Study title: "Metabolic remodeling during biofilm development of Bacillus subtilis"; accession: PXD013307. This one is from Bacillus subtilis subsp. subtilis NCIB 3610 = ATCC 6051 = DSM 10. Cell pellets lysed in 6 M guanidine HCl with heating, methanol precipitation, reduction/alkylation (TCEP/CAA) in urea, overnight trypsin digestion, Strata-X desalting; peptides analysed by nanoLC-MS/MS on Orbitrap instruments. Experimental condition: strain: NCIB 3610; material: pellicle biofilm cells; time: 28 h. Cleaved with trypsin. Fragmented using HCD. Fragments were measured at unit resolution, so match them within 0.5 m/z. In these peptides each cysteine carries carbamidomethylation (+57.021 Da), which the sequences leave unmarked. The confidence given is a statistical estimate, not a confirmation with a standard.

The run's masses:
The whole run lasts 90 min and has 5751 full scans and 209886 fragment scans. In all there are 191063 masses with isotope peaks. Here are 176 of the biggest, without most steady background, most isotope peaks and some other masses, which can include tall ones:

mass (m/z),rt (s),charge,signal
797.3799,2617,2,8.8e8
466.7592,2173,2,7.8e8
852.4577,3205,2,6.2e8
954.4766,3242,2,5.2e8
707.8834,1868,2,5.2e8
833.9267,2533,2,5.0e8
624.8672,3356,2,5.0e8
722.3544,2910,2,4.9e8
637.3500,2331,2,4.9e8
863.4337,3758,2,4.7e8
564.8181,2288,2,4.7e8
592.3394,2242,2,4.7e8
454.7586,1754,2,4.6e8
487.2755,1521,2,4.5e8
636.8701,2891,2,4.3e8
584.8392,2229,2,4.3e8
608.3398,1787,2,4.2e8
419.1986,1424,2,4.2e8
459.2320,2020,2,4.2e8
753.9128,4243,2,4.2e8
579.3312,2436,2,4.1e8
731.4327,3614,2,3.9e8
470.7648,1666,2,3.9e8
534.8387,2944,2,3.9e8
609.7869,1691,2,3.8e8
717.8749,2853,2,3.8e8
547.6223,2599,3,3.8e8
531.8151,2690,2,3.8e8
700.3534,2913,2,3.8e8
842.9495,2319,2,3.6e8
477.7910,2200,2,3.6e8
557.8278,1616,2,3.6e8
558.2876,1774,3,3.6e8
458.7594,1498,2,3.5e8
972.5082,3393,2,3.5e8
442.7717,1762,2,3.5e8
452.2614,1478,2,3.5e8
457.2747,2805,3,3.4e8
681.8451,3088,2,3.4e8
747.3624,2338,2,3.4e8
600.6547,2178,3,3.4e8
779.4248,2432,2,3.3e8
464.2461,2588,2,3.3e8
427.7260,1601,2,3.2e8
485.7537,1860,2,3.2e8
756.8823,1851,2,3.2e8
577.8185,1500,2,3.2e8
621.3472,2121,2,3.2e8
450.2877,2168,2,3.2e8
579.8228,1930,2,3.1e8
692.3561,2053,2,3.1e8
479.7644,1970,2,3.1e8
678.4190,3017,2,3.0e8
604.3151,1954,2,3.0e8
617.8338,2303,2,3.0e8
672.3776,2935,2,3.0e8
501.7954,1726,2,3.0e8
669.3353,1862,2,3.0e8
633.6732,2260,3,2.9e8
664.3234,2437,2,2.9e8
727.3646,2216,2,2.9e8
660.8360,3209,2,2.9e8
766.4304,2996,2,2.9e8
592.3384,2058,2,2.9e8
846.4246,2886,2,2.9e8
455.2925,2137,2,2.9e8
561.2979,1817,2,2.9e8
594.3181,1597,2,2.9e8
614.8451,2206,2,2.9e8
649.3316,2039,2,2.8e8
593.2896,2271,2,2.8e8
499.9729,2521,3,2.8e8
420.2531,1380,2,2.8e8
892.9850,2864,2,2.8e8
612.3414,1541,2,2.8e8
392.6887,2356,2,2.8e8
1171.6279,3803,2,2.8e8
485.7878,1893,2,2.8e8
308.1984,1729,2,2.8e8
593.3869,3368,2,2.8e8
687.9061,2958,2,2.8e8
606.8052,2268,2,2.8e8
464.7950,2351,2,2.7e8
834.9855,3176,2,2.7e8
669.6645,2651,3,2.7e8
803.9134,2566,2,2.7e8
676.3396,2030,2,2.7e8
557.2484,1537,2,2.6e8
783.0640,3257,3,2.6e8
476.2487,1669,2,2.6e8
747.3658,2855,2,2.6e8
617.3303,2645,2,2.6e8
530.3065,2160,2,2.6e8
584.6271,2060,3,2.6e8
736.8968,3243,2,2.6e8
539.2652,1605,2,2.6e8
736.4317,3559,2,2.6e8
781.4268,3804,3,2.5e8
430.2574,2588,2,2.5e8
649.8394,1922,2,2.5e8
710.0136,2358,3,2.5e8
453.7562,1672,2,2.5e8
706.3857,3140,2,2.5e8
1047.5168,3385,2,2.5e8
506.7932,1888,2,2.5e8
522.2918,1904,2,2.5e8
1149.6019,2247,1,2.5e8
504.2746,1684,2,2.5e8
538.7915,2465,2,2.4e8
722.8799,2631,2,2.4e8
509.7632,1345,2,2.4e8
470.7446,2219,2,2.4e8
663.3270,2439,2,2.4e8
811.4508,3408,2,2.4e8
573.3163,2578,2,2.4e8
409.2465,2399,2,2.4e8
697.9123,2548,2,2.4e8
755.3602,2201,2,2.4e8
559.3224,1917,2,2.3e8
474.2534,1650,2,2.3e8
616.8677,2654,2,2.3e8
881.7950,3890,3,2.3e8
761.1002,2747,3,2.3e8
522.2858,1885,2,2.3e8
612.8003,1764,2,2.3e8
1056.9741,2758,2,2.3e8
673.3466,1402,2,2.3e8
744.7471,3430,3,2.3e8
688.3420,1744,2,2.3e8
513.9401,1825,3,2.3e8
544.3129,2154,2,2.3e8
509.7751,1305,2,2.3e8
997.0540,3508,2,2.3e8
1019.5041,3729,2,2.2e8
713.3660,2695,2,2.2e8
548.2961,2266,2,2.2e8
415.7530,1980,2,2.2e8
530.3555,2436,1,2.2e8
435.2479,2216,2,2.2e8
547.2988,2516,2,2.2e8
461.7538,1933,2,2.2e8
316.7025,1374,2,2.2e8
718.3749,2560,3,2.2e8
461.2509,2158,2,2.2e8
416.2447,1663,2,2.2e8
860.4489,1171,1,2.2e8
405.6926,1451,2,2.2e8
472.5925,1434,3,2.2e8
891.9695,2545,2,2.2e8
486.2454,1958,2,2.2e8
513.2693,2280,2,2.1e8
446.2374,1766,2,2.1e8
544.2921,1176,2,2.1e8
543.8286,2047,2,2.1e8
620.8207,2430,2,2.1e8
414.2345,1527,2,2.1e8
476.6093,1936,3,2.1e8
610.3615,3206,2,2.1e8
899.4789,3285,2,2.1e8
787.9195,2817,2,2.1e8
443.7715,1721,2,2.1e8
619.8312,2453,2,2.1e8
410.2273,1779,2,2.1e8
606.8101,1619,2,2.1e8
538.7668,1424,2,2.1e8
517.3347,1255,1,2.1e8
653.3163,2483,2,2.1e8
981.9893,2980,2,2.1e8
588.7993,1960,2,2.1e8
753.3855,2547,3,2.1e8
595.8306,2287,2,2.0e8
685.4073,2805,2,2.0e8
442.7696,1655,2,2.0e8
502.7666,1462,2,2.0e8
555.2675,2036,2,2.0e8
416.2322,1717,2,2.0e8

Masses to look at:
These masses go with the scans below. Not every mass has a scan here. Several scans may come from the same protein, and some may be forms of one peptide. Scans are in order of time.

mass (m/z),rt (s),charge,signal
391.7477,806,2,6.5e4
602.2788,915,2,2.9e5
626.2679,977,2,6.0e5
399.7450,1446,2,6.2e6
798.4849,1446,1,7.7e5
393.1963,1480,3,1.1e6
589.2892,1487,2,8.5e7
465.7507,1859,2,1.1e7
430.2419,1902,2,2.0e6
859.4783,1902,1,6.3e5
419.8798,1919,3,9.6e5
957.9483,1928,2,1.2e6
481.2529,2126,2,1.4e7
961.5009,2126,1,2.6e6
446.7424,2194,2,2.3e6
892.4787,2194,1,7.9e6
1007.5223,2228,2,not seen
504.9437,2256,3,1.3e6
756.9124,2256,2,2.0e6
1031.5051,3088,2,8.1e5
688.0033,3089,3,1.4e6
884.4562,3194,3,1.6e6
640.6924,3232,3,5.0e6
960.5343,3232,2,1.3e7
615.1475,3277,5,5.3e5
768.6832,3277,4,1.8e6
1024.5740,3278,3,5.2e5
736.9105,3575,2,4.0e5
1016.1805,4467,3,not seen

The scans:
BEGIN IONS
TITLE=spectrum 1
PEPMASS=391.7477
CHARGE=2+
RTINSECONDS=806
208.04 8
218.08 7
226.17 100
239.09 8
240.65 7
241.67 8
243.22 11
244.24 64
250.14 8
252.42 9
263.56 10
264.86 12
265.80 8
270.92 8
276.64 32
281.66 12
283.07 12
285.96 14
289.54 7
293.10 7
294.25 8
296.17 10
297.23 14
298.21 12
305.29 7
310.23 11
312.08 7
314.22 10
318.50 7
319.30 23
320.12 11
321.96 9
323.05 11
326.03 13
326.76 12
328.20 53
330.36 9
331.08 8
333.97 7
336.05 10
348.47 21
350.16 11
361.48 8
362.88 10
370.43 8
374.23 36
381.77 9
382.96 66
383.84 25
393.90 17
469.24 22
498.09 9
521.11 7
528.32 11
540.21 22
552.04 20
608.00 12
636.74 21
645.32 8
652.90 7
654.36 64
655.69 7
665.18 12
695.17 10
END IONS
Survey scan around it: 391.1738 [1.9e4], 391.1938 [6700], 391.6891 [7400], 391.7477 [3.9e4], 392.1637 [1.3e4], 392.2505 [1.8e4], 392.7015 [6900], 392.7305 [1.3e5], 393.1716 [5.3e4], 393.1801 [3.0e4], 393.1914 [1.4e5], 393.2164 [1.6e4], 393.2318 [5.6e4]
Best hit: KNAPKPK [good]
Explained peaks: 244.24 is y_2, 469.24 is y_4, 540.21 is y_5, 654.36 is y_6, 243.22 is b_2, 314.22 is b_3, 296.17 is b_3-H2O, 297.23 is b_3-NH3, 226.17 is y_2-H2O or b_2-NH3, 382.96 is p-H2O++

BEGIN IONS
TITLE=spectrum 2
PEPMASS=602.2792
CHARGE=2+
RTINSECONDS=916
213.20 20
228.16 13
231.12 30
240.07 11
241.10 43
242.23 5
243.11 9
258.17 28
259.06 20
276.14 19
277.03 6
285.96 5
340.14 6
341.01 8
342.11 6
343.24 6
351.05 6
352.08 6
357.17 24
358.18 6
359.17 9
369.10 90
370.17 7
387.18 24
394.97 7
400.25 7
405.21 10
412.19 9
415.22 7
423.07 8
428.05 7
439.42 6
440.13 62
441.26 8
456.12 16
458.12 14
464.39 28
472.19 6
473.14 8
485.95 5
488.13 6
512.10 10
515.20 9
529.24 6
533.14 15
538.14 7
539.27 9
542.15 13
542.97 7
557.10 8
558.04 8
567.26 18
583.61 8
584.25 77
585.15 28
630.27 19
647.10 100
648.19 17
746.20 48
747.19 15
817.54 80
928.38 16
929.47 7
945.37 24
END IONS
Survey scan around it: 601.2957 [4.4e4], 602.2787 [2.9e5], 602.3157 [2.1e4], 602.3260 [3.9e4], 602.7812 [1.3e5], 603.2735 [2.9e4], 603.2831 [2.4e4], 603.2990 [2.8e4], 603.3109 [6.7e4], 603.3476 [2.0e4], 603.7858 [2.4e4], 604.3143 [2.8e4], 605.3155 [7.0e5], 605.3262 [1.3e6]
Best hit: EEQAVNQEEK [firm]
Explained peaks: 276.14 is y_2, 405.21 is y_3, 533.14 is y_4, 647.10 is y_5, 746.20 is y_6, 817.54 is y_7, 945.37 is y_8, 473.14 is y_8++, 387.18 is b_3, 458.12 is b_4, 557.10 is b_5, 928.38 is b_8, 258.17 is y_2-H2O, 515.20 is y_4-H2O, 630.27 is y_5-NH3, 241.10 is b_2-H2O, 369.10 is b_3-H2O, 440.13 is b_4-H2O, 539.27 is b_5-H2O, 231.12 is a_2, 359.17 is a_3, 648.19 is y_5 isotope, 747.19 is y_6 isotope, 929.47 is b_8 isotope

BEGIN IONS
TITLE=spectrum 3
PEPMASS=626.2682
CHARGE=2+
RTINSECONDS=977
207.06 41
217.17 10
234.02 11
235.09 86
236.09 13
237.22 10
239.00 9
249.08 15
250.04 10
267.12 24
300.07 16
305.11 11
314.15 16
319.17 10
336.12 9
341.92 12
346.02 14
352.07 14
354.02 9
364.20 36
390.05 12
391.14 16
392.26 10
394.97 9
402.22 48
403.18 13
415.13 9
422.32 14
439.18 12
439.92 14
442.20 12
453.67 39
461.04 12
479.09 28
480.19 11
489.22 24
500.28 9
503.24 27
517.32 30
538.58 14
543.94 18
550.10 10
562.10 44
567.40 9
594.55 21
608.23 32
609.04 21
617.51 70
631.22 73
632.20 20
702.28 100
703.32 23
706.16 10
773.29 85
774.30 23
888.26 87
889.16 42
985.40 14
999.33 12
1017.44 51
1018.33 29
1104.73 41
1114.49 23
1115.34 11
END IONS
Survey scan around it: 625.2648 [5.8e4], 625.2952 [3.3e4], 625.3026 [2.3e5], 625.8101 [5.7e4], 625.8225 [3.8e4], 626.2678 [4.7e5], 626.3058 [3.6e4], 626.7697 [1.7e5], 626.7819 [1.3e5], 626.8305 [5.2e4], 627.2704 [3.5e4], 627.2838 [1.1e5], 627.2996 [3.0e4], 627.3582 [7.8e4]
Best hit: M[+15.9949]SEDAANDQVR [firm]
Explained peaks: 402.22 is y_3, 517.32 is y_4, 631.22 is y_5, 702.28 is y_6, 773.29 is y_7, 888.26 is y_8, 1017.44 is y_9, 1104.73 is y_10, 235.09 is b_2, 364.20 is b_3, 479.09 is b_4, 550.10 is b_5, 217.17 is b_2-H2O, 346.02 is b_3-H2O, 461.04 is b_4-H2O, 207.06 is a_2, 336.12 is a_3, 500.28 is y_4-NH3 or y_9-H2O++, 617.51 is p-H2O++, 403.18 is y_3 isotope, 480.19 is b_4 isotope, 632.20 is y_5 isotope, 703.32 is y_6 isotope, 774.30 is y_7 isotope, 889.16 is y_8 isotope, 1018.33 is y_9 isotope

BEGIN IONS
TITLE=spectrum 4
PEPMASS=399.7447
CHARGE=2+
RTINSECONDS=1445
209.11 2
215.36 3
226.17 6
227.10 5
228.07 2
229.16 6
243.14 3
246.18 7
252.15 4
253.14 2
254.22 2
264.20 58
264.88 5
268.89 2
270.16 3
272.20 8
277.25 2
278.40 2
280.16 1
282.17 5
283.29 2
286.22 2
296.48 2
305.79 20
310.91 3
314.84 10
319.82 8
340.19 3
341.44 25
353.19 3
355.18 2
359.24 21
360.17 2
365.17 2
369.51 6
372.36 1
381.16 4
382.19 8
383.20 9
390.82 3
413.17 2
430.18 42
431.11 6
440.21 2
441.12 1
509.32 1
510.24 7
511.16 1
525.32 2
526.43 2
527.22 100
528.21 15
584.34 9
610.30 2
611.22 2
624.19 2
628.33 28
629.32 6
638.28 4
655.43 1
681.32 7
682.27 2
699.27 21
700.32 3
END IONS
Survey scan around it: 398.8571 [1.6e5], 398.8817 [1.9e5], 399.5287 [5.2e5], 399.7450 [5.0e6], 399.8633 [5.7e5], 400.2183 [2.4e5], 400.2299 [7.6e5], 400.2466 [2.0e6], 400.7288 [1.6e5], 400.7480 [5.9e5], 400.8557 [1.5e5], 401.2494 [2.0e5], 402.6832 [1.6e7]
Best hit: VATPAIAR [firm]
Explained peaks: 246.18 is y_2, 359.24 is y_3, 430.18 is y_4, 527.22 is y_5, 264.20 is y_5++, 628.33 is y_6, 314.84 is y_6++, 699.27 is y_7, 272.20 is b_3, 229.16 is y_2-NH3, 510.24 is y_5-NH3, 305.79 is y_6-H2O++, 681.32 is y_7-H2O, 360.17 is y_3 isotope, 431.11 is y_4 isotope, 511.16 is y_5-NH3 isotope, 528.21 is y_5 isotope, 629.32 is y_6 isotope, 682.27 is y_7-H2O isotope, 700.32 is y_7 isotope

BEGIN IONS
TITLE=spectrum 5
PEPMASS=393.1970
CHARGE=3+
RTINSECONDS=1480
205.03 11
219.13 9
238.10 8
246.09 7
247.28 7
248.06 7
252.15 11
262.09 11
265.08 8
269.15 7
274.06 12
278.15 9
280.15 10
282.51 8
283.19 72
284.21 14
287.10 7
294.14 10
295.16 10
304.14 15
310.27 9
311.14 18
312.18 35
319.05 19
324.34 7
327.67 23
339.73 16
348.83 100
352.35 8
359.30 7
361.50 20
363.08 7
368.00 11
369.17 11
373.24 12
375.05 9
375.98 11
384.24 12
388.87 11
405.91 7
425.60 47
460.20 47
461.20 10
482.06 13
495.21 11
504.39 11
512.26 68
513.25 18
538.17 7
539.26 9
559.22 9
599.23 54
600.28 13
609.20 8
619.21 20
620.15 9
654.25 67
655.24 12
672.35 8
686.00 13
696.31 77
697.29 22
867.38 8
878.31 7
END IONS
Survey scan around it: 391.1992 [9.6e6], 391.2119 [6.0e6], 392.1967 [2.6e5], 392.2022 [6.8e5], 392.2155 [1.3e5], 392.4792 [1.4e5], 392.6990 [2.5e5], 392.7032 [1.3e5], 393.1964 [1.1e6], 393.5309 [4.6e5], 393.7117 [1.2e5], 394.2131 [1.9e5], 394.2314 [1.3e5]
Best hit: YFGNPSSLHR [firm]
Explained peaks: 312.18 is y_2, 512.26 is y_4, 599.23 is y_5, 696.31 is y_6, 348.83 is y_6++, 405.91 is y_7++, 867.38 is y_8, 311.14 is b_2, 294.14 is y_2-H2O, 295.16 is y_2-NH3, 495.21 is y_4-NH3, 283.19 is a_2, 513.25 is y_4 isotope, 600.28 is y_5 isotope, 697.29 is y_6 isotope

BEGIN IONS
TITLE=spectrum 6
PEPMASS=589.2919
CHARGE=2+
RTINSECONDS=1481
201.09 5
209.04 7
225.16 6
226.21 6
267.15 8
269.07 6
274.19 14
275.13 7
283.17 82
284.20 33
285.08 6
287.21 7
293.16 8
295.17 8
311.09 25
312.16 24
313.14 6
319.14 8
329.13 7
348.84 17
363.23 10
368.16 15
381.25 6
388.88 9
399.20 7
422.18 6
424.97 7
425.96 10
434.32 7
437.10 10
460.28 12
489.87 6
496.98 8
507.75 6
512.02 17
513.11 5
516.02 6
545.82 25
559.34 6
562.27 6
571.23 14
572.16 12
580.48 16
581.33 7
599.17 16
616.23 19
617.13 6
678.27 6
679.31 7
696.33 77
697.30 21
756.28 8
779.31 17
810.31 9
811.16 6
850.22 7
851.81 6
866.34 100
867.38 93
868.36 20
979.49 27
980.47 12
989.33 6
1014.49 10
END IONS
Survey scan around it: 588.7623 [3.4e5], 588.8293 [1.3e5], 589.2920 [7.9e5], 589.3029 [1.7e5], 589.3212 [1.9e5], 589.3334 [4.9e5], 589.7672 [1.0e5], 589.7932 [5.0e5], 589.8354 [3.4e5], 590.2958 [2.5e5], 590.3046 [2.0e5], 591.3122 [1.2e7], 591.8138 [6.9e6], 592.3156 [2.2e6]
The same neutral mass as scan 5, at another charge and at about the same time. Recurring here: scan 5's b_2, y_2, y_5, y_6, y_6++ and y_8.
Best hit: YFGNPSSLHR [firm]
Explained peaks: 312.16 is y_2, 599.17 is y_5, 696.33 is y_6, 348.84 is y_6++, 810.31 is y_7, 867.38 is y_8, 434.32 is y_8++, 1014.49 is y_9, 507.75 is y_9++, 311.09 is b_2, 368.16 is b_3, 866.34 is b_8, 295.17 is y_2-NH3, 678.27 is y_6-H2O, 679.31 is y_6-NH3, 293.16 is b_2-H2O, 562.27 is b_5-NH3, 283.17 is a_2, 580.48 is p-H2O++, 697.30 is y_6 isotope, 811.16 is y_7 isotope, 868.36 is y_8 isotope

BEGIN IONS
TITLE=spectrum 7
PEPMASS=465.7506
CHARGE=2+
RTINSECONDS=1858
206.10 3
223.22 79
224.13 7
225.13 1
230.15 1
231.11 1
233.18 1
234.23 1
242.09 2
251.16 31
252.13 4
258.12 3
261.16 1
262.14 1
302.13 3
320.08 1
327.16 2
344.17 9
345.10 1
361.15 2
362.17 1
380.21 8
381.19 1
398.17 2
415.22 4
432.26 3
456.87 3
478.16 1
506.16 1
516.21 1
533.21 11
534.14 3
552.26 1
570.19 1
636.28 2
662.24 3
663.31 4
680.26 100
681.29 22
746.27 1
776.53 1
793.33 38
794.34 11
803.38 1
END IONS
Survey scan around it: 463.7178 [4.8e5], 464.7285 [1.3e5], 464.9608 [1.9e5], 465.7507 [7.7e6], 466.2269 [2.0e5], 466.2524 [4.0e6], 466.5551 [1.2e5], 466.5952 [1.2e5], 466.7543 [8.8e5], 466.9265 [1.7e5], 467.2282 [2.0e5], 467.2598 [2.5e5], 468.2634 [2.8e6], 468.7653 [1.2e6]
Best hit: HIFTAWR [firm]
Explained peaks: 432.26 is y_3, 533.21 is y_4, 680.26 is y_5, 793.33 is y_6, 251.16 is b_2, 398.17 is b_3, 344.17 is y_2-NH3, 415.22 is y_3-NH3, 258.12 is y_4-H2O++, 662.24 is y_5-H2O, 663.31 is y_5-NH3, 380.21 is b_3-H2O, 223.22 is a_2, 456.87 is p-H2O++, 381.19 is b_3-H2O isotope, 534.14 is y_4 isotope, 681.29 is y_5 isotope, 794.34 is y_6 isotope

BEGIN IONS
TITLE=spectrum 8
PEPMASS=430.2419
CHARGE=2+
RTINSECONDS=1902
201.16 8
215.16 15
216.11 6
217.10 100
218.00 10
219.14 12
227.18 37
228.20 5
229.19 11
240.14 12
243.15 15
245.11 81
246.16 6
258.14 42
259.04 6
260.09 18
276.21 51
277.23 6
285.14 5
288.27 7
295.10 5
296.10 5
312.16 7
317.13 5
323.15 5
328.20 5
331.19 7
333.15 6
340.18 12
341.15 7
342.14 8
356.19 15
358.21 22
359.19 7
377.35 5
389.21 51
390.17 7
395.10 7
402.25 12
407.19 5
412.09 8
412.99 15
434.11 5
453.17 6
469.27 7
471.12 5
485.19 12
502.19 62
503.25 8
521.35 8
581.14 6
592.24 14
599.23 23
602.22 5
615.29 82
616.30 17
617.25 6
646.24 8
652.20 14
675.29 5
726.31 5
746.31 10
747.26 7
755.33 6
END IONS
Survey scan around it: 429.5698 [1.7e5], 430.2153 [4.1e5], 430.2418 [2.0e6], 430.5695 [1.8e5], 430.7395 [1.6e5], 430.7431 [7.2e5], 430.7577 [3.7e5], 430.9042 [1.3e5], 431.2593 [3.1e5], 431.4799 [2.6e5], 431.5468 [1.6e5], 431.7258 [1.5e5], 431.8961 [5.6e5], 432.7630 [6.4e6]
Best hit: DELLIEK [good]
Explained peaks: 276.21 is y_2, 389.21 is y_3, 502.19 is y_4, 615.29 is y_5, 245.11 is b_2, 358.21 is b_3, 471.12 is b_4, 227.18 is b_2-H2O, 340.18 is b_3-H2O, 453.17 is b_4-H2O, 217.10 is a_2, 359.19 is b_3 isotope, 390.17 is y_3 isotope, 503.25 is y_4 isotope, 616.30 is y_5 isotope

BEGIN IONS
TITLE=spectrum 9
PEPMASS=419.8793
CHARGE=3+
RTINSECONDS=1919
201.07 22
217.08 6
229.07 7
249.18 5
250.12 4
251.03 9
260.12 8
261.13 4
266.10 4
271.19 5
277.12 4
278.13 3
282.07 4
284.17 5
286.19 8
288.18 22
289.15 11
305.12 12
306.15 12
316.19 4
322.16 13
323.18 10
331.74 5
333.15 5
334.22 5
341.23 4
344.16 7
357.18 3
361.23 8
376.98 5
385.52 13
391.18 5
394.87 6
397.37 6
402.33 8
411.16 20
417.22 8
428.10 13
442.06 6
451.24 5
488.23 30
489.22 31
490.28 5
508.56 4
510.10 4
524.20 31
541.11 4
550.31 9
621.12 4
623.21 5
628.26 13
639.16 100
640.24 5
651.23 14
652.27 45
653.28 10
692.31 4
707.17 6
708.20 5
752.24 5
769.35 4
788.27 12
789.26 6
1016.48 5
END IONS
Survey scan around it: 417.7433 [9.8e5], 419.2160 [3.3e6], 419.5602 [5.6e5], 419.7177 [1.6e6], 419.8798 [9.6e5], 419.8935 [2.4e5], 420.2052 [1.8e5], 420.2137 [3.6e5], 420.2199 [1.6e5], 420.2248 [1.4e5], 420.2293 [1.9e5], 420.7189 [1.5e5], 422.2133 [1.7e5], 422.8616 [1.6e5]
Best hit: AGIDLCSISGHK [firm]
Explained peaks: 284.17 is y_2, 341.23 is y_3, 428.10 is y_4, 541.11 is y_5, 628.26 is y_6, 788.27 is y_7, 451.24 is y_8++, 1016.48 is y_9, 357.18 is b_4, 488.23 is b_10++, 266.10 is y_2-H2O, 411.16 is y_4-NH3, 524.20 is y_5-NH3, 385.52 is y_7-H2O++, 789.26 is y_7 isotope

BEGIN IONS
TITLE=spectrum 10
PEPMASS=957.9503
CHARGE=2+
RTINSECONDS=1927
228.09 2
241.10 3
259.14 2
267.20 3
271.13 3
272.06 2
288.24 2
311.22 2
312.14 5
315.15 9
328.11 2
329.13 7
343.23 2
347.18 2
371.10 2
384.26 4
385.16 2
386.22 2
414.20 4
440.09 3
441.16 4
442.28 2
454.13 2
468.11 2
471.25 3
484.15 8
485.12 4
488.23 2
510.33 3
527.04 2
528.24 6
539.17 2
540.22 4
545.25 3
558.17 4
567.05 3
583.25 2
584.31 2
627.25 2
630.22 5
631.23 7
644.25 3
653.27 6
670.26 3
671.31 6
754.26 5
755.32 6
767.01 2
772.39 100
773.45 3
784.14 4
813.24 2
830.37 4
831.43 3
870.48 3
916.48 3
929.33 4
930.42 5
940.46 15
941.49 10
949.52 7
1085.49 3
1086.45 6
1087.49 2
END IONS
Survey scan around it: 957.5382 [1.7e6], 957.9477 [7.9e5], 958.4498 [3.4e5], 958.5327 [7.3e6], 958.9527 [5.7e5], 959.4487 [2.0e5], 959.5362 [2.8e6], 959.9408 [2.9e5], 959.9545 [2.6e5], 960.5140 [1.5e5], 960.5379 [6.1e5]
Best hit: QAEESGLDGVVCSVHEAK [firm]
Explained peaks: 347.18 is y_3, 484.15 is y_4, 670.26 is y_6, 545.25 is b_5, 653.27 is y_6-NH3, 311.22 is b_3-H2O, 312.14 is b_3-NH3, 440.09 is b_4-H2O, 441.16 is b_4-NH3, 528.24 is b_5-NH3

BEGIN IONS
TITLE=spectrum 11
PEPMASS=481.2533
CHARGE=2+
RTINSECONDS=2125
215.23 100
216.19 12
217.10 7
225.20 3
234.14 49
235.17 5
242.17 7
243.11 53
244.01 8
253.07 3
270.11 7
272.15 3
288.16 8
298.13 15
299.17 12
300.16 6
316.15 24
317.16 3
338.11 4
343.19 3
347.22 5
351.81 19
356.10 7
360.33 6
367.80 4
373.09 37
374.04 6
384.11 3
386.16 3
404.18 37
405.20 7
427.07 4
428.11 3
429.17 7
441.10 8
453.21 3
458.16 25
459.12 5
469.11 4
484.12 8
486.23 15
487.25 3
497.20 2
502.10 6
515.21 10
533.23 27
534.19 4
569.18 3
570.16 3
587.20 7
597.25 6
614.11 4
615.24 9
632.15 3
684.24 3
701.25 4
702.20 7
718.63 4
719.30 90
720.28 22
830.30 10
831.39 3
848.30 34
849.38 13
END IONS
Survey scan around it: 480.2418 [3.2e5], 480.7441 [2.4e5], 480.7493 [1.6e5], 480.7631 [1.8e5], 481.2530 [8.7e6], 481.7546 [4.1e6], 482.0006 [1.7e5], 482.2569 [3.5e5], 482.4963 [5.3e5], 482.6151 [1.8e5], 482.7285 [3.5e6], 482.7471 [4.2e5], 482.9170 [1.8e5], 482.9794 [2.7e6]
Best hit: LEWEGIKS [firm]
Explained peaks: 234.14 is y_2, 347.22 is y_3, 404.18 is y_4, 533.23 is y_5, 719.30 is y_6, 848.30 is y_7, 243.11 is b_2, 429.17 is b_3, 615.24 is b_5, 386.16 is y_4-H2O, 515.21 is y_5-H2O, 701.25 is y_6-H2O, 830.30 is y_7-H2O, 597.25 is b_5-H2O, 215.23 is a_2, 587.20 is a_5, 405.20 is y_4 isotope, 534.19 is y_5 isotope, 720.28 is y_6 isotope, 849.38 is y_7 isotope

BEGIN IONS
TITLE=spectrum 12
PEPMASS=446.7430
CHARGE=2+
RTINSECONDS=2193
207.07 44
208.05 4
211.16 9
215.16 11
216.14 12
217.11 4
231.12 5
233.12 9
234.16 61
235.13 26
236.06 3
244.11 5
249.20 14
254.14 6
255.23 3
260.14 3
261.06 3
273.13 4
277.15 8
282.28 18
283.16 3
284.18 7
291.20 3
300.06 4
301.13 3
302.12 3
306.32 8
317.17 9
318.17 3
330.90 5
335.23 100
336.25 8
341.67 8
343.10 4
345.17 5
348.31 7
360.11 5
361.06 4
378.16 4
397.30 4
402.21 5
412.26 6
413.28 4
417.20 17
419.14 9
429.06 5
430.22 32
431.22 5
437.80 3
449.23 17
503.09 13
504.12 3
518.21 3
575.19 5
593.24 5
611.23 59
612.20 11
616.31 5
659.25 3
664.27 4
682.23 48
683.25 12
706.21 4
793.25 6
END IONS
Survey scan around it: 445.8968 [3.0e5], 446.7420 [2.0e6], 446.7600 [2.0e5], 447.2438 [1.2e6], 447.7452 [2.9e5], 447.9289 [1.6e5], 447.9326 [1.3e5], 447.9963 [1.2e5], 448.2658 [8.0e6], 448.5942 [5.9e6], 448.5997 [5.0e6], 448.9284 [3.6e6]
Best hit: [-17.0265]-QVAYLTSK [firm]
Explained peaks: 234.16 is y_2, 335.23 is y_3, 611.23 is y_5, 306.32 is y_5++, 682.23 is y_6, 341.67 is y_6++, 211.16 is b_2, 282.28 is b_3, 659.25 is b_6, 317.17 is y_3-H2O, 254.14 is a_3, 417.20 is a_4, 612.20 is y_5 isotope, 683.25 is y_6 isotope

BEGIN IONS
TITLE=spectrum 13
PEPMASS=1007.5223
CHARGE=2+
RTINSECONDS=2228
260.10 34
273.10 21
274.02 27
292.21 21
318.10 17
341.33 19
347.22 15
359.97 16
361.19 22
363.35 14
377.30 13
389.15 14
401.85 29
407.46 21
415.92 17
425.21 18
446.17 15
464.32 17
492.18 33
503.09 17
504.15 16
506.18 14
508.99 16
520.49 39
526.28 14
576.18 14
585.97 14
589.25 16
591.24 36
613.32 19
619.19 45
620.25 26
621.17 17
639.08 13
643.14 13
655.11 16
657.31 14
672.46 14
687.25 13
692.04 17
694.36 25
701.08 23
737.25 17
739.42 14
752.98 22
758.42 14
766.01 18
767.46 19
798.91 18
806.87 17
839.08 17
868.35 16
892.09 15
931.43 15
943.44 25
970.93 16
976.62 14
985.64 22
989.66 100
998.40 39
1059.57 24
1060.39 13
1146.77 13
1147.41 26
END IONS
Best hit: KYDIVFTSGATEANNAALK as its M+1 isotope [firm]
Explained peaks: 260.10 is y_2, 931.43 is y_9, 1059.57 is y_11, 292.21 is b_2, 520.49 is b_4, 619.19 is b_5, 613.32 is y_6-NH3, 274.02 is b_2-H2O, 389.15 is b_3-H2O, 503.09 is b_4-NH3, 492.18 is a_4, 591.24 is a_5, 998.40 is p-H2O++, 1060.39 is y_11 isotope

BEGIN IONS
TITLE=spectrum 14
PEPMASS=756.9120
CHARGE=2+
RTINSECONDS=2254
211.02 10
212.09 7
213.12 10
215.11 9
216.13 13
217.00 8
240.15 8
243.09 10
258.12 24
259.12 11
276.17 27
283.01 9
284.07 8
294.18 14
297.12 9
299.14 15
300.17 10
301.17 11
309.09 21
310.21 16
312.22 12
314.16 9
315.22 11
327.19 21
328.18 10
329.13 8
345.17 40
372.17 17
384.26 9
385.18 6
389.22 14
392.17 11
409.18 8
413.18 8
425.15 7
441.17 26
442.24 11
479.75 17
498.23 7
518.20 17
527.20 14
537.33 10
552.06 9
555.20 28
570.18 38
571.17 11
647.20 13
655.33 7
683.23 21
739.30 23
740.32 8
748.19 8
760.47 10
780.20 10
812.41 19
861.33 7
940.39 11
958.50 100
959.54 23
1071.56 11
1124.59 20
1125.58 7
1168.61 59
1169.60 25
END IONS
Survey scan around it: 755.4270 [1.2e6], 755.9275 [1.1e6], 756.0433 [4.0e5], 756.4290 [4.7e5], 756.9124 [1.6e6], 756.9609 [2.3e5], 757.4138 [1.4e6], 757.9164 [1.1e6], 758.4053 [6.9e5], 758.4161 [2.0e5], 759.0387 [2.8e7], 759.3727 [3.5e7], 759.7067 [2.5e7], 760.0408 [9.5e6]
Best hit: KSEPIPTLEEIEK [firm]
Explained peaks: 276.17 is y_2, 389.22 is y_3, 518.20 is y_4, 647.20 is y_5, 760.47 is y_6, 861.33 is y_7, 958.50 is y_8, 479.75 is y_8++, 1071.56 is y_9, 1168.61 is y_10, 216.13 is b_2, 345.17 is b_3, 442.24 is b_4, 555.20 is b_5, 498.23 is b_9++, 1124.59 is b_10, 258.12 is y_2-H2O, 372.17 is y_3-NH3, 327.19 is b_3-H2O, 425.15 is b_4-NH3, 537.33 is b_5-H2O, 748.19 is p-H2O++, 959.54 is y_8 isotope, 1125.58 is b_10 isotope, 1169.60 is y_10 isotope

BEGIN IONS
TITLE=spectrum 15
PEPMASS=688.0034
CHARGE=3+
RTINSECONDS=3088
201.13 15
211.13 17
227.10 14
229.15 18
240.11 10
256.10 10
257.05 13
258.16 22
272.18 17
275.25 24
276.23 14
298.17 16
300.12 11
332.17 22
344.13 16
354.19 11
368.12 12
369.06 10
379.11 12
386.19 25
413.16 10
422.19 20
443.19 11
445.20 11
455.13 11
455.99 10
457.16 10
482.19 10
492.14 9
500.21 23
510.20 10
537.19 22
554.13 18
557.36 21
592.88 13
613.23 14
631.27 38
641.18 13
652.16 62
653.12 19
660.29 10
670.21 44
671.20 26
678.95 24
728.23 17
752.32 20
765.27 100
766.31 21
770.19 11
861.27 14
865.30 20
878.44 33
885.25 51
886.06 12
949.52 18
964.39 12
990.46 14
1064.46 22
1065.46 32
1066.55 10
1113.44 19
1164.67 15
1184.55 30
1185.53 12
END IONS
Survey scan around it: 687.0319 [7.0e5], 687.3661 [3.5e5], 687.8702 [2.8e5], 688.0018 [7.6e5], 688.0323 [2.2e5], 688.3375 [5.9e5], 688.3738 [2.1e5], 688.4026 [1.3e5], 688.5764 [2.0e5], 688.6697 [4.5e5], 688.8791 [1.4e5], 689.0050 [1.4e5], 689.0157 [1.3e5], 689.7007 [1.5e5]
Best hit: KQEPASEDLDALLDDFQK [firm]
Explained peaks: 275.25 is y_2, 422.19 is y_3, 537.19 is y_4, 652.16 is y_5, 765.27 is y_6, 878.44 is y_7, 1064.46 is y_9, 386.19 is b_3, 641.18 is b_6, 885.25 is b_8, 443.19 is b_8++, 500.21 is b_9++, 1113.44 is b_10, 557.36 is b_10++, 1184.55 is b_11, 592.88 is b_11++, 240.11 is b_2-NH3, 368.12 is b_3-H2O, 752.32 is b_7-H2O, 229.15 is a_2, 257.05 is b_2 or y_2-H2O, 949.52 is y_8 or b_17-H2O++, 653.12 is y_5 isotope, 766.31 is y_6 isotope, 886.06 is b_8 isotope, 1185.53 is b_11 isotope

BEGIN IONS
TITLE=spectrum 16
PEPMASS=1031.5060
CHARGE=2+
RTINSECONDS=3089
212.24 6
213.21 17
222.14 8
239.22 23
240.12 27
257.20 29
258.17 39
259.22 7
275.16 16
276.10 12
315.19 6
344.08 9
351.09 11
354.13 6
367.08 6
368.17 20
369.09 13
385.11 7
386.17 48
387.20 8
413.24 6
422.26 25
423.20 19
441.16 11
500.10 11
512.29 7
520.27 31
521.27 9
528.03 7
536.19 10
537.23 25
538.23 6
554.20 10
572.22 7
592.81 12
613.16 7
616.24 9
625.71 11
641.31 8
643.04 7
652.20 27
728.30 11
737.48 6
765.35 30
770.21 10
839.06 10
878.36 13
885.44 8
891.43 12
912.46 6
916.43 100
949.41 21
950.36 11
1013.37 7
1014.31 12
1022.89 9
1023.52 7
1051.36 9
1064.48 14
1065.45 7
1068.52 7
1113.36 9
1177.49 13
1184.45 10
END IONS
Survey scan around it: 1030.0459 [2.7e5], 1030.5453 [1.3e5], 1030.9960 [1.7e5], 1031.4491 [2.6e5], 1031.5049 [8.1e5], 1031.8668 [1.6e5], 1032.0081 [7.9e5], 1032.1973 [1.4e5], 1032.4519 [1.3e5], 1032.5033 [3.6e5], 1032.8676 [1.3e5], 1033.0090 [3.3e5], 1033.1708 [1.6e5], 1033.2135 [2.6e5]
The same neutral mass as scan 15, in a different charge state and at about the same time. Recurring here: scan 15's b_10, b_11, y_2, y_3, y_5, y_6, y_7 and y_9.
Best hit: KQEPASEDLDALLDDFQK [firm]
Explained peaks: 275.16 is y_2, 422.26 is y_3, 652.20 is y_5, 765.35 is y_6, 878.36 is y_7, 949.41 is y_8, 1064.48 is y_9, 1177.49 is y_10, 839.06 is y_15++, 257.20 is b_2, 386.17 is b_3, 554.20 is b_5, 641.31 is b_6, 770.21 is b_7, 885.44 is b_8, 1113.36 is b_10, 1184.45 is b_11, 258.17 is y_2-NH3, 520.27 is y_4-NH3, 239.22 is b_2-H2O, 240.12 is b_2-NH3, 368.17 is b_3-H2O, 536.19 is b_5-H2O, 613.16 is a_6, 537.23 is y_4 or b_5-NH3, 387.20 is b_3 isotope, 521.27 is y_4-NH3 isotope, 950.36 is y_8 isotope, 1065.45 is y_9 isotope

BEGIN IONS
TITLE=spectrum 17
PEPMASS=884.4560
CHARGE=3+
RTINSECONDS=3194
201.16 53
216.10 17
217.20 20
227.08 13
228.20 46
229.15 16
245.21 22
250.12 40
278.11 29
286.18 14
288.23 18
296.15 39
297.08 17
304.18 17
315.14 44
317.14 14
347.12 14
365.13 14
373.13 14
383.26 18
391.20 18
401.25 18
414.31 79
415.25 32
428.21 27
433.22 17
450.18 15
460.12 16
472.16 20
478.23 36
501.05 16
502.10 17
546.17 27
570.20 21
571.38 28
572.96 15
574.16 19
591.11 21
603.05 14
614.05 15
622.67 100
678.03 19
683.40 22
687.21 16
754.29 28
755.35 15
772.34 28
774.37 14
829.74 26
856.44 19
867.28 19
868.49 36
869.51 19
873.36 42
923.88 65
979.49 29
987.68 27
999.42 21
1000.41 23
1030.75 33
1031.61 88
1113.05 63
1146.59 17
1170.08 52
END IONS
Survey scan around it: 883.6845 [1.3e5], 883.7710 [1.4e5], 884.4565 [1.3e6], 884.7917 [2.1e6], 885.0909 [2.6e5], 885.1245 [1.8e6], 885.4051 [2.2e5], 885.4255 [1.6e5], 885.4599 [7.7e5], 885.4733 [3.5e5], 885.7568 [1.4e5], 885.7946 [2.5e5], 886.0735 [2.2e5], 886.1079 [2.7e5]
Best hit: ISLNYSQTSDVAEPFMNALRPGIK [firm]
Explained peaks: 317.14 is y_3, 414.31 is y_4, 570.20 is y_5, 683.40 is y_6, 754.29 is y_7, 868.49 is y_8, 999.42 is y_9, 1146.59 is y_10, 622.67 is y_11++, 687.21 is y_12++, 772.34 is y_14++, 829.74 is y_15++, 873.36 is y_16++, 923.88 is y_17++, 987.68 is y_18++, 1030.75 is y_19++, 1113.05 is y_20++, 201.16 is b_2, 428.21 is b_4, 591.11 is b_5, 296.15 is b_3-H2O or b_5++, 574.16 is b_5-NH3 or y_10++, 755.35 is y_7 isotope, 869.51 is y_8 isotope

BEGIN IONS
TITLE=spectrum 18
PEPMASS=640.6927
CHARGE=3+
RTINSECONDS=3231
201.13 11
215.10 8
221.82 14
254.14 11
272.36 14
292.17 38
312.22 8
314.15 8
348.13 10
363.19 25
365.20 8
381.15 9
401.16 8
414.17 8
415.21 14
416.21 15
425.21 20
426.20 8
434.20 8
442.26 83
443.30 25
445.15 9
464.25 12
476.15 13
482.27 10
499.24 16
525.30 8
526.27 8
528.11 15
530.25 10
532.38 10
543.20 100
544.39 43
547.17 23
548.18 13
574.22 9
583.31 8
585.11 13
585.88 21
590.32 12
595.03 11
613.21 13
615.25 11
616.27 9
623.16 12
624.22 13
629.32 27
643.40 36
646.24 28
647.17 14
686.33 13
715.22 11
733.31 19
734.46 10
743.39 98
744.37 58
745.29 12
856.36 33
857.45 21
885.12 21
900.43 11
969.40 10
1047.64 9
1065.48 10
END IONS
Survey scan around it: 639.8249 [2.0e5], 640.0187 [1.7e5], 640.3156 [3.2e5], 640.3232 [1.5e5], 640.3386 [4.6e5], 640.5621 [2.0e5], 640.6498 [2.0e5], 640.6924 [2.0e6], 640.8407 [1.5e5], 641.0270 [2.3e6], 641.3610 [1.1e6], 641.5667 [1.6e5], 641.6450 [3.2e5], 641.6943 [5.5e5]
Best hit: AIYQAVSPSFLTVTPGIR [firm]
Explained peaks: 442.26 is y_4, 543.20 is y_5, 743.39 is y_7, 856.36 is y_8, 348.13 is b_3, 476.15 is b_4, 547.17 is b_5, 646.24 is b_6, 733.31 is b_7, 525.30 is y_5-H2O, 443.30 is y_4 isotope, 544.39 is y_5 isotope, 647.17 is b_6 isotope, 734.46 is b_7 isotope, 744.37 is y_7 isotope, 857.45 is y_8 isotope

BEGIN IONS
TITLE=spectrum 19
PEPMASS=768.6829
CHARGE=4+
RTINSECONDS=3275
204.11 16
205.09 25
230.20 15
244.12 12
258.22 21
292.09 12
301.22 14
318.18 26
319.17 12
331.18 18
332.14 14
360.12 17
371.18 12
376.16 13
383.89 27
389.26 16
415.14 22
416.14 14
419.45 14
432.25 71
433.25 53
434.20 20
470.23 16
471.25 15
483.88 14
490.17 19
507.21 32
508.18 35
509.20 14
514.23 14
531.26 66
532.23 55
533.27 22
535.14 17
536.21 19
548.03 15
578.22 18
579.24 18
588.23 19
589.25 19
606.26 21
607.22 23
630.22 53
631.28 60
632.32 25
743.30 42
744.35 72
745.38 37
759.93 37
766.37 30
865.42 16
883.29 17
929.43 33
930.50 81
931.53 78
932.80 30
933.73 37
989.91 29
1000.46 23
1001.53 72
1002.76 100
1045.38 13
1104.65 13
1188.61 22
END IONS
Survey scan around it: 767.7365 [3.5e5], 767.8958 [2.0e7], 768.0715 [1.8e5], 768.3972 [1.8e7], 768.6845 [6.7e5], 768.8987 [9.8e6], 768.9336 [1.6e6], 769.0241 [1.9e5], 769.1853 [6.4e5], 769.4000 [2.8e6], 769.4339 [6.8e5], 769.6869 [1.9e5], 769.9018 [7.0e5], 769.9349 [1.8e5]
Best hit: KRPSLIAVTQLTSTSEQIMKDELLIEK [good]
Explained peaks: 389.26 is y_3, 744.35 is y_6, 989.91 is y_17++, 766.37 is b_7, 383.89 is b_7++, 865.42 is b_8, 483.88 is b_9++, 548.03 is b_10++, 258.22 is y_2-H2O, 371.18 is y_3-H2O, 745.38 is y_6 isotope

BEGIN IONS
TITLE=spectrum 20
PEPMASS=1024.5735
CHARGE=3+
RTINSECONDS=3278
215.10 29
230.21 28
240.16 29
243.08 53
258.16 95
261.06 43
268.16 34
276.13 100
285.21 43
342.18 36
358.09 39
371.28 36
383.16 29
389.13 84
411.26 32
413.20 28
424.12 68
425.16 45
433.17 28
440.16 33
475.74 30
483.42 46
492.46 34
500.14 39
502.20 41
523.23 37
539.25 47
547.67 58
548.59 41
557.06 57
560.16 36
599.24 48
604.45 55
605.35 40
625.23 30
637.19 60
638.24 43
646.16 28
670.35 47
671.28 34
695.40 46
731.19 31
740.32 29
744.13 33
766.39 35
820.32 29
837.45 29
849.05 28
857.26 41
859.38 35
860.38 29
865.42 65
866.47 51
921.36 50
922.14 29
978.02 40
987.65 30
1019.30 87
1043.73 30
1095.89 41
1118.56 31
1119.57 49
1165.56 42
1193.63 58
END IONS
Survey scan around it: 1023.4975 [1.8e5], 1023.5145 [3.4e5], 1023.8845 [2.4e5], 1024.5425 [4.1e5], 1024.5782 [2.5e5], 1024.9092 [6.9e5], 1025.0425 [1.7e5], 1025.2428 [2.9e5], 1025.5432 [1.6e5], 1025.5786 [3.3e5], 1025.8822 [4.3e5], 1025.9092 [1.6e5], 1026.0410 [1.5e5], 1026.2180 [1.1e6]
The same neutral mass as scan 19, in a different charge state and at about the same time. Recurring here: scan 19's b_7, b_8 and y_3.
Best hit: KRPSLIAVTQLTSTSEQIMKDELLIEK [firm]
Explained peaks: 276.13 is y_2, 389.13 is y_3, 502.20 is y_4, 859.38 is y_7, 987.65 is y_8, 1118.56 is y_9, 285.21 is b_2, 695.40 is b_6, 766.39 is b_7, 865.42 is b_8, 433.17 is b_8++, 604.45 is b_11++, 857.26 is b_16++, 978.02 is b_18++, 837.45 is a_8, 740.32 is b_14-H2O++ or b_14-NH3++

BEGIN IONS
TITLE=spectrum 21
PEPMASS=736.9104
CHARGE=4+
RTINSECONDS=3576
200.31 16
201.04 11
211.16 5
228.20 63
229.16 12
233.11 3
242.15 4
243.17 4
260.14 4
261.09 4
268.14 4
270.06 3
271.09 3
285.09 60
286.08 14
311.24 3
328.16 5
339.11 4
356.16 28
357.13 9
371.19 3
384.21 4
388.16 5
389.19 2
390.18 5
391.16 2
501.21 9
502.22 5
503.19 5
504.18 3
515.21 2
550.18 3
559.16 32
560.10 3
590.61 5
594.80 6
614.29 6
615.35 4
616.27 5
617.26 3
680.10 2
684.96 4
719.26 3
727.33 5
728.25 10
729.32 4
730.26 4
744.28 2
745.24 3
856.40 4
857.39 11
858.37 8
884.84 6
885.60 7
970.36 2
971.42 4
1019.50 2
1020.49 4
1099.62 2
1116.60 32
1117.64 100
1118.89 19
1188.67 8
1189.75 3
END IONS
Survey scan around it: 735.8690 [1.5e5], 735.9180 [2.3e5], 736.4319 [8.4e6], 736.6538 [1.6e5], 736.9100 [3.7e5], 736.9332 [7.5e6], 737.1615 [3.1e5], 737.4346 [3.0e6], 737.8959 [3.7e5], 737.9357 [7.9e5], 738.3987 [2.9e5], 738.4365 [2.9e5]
Best hit: RPSLIAVTQLTSTSEQIMKDELLIEK as its M+1 isotope [good]
Explained peaks: 684.96 is b_13++, 857.39 is b_16++, 371.19 is y_3-H2O, 728.25 is b_14++ or b_20-H2O+++

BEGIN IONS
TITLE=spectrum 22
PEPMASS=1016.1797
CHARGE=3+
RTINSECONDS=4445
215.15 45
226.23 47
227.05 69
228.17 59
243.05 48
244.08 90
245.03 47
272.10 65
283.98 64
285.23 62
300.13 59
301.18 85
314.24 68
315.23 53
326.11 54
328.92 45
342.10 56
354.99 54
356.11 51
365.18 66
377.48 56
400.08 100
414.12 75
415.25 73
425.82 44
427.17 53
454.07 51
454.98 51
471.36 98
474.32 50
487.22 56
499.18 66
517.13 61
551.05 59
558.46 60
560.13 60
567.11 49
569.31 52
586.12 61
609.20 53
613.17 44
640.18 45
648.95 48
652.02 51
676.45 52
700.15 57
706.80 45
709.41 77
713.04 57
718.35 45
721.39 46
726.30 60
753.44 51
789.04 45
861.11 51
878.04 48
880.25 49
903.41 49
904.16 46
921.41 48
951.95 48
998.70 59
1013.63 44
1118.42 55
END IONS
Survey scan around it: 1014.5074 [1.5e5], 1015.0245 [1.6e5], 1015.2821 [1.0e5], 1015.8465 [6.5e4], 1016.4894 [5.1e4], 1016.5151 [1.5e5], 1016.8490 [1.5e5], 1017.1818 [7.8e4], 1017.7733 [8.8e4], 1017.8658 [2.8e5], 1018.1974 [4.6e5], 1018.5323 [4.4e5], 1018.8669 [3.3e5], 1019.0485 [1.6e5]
Best hit: VGQDVSEIWNIHGSILPEVLM[+15.9949]YMFPR [fair] / VGQDVSEIWNIHGSILPEVLMYM[+15.9949]FPR [speculative]
The site of the modification is ambiguous.
Explained peaks, assuming the first: 272.10 is y_2, 903.41 is y_15++, 285.23 is b_3, 400.08 is b_4, 499.18 is b_5, 586.12 is b_6, 718.35 is b_13++

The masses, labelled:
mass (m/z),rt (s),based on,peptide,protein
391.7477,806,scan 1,KNAPKPK,yorD
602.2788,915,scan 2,EEQAVNQEEK,mecA
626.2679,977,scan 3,M[+15.9949]SEDAANDQVR,pyrF
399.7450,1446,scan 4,VATPAIAR,pyrF
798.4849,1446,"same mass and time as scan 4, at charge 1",VATPAIAR,pyrF
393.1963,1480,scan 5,YFGNPSSLHR,iscS2
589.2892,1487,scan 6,YFGNPSSLHR,iscS2
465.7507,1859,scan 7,HIFTAWR,yorD
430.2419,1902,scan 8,DELLIEK,pyrF
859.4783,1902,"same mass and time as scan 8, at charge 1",DELLIEK,pyrF
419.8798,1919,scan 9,AGIDLCSISGHK,iscS2
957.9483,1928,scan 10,QAEESGLDGVVCSVHEAK,pyrF
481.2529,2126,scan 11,LEWEGIKS,pyrF
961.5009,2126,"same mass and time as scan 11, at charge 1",LEWEGIKS,pyrF
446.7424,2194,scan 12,[-17.0265]-QVAYLTSK,yorD
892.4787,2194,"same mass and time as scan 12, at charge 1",[-17.0265]-QVAYLTSK,yorD
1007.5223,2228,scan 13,KYDIVFTSGATEANNAALK as its M+1 isotope,iscS2
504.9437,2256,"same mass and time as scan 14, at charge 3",KSEPIPTLEEIEK,yorD
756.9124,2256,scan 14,KSEPIPTLEEIEK,yorD
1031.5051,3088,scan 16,KQEPASEDLDALLDDFQK,mecA
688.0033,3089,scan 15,KQEPASEDLDALLDDFQK,mecA
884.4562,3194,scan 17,ISLNYSQTSDVAEPFMNALRPGIK,iscS2
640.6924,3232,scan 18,AIYQAVSPSFLTVTPGIR,pyrF
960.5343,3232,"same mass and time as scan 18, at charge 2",AIYQAVSPSFLTVTPGIR,pyrF
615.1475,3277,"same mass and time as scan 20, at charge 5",KRPSLIAVTQLTSTSEQIMKDELLIEK,pyrF
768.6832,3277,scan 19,KRPSLIAVTQLTSTSEQIMKDELLIEK,pyrF
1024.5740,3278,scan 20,KRPSLIAVTQLTSTSEQIMKDELLIEK,pyrF
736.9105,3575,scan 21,RPSLIAVTQLTSTSEQIMKDELLIEK as its M+1 isotope,pyrF
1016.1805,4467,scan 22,VGQDVSEIWNIHGSILPEVLM[+15.9949]YMFPR (site uncertain),yorD

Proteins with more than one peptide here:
- Scans 1, 7, 12, 14 and 22: 5 peptides of SPbeta prophage-derived stress response protein SCP1 (yorD, P68575). These scans cover residues 5-30, 46-65, 74-80 and 92-99 of its 104 residues.
- Scans 2, 15 and 16: 2 peptides of Adapter protein MecA 1 (mecA, P37958). These scans cover residues 96-123 of its 218 residues.
- Scans 3, 4, 8, 10, 11, 18, 19, 20 and 21: 8 peptides of Orotidine 5'-phosphate decarboxylase (pyrF, P25971). These scans cover residues 112-138, 150-204 and 232-239 of its 239 residues.
- Scans 5, 6, 9, 13 and 17: 4 peptides of Putative cysteine desulfurase IscS 2 (iscS2, O34874). These scans cover residues 27-36, 60-78, 191-202 and 351-374 of its 381 residues.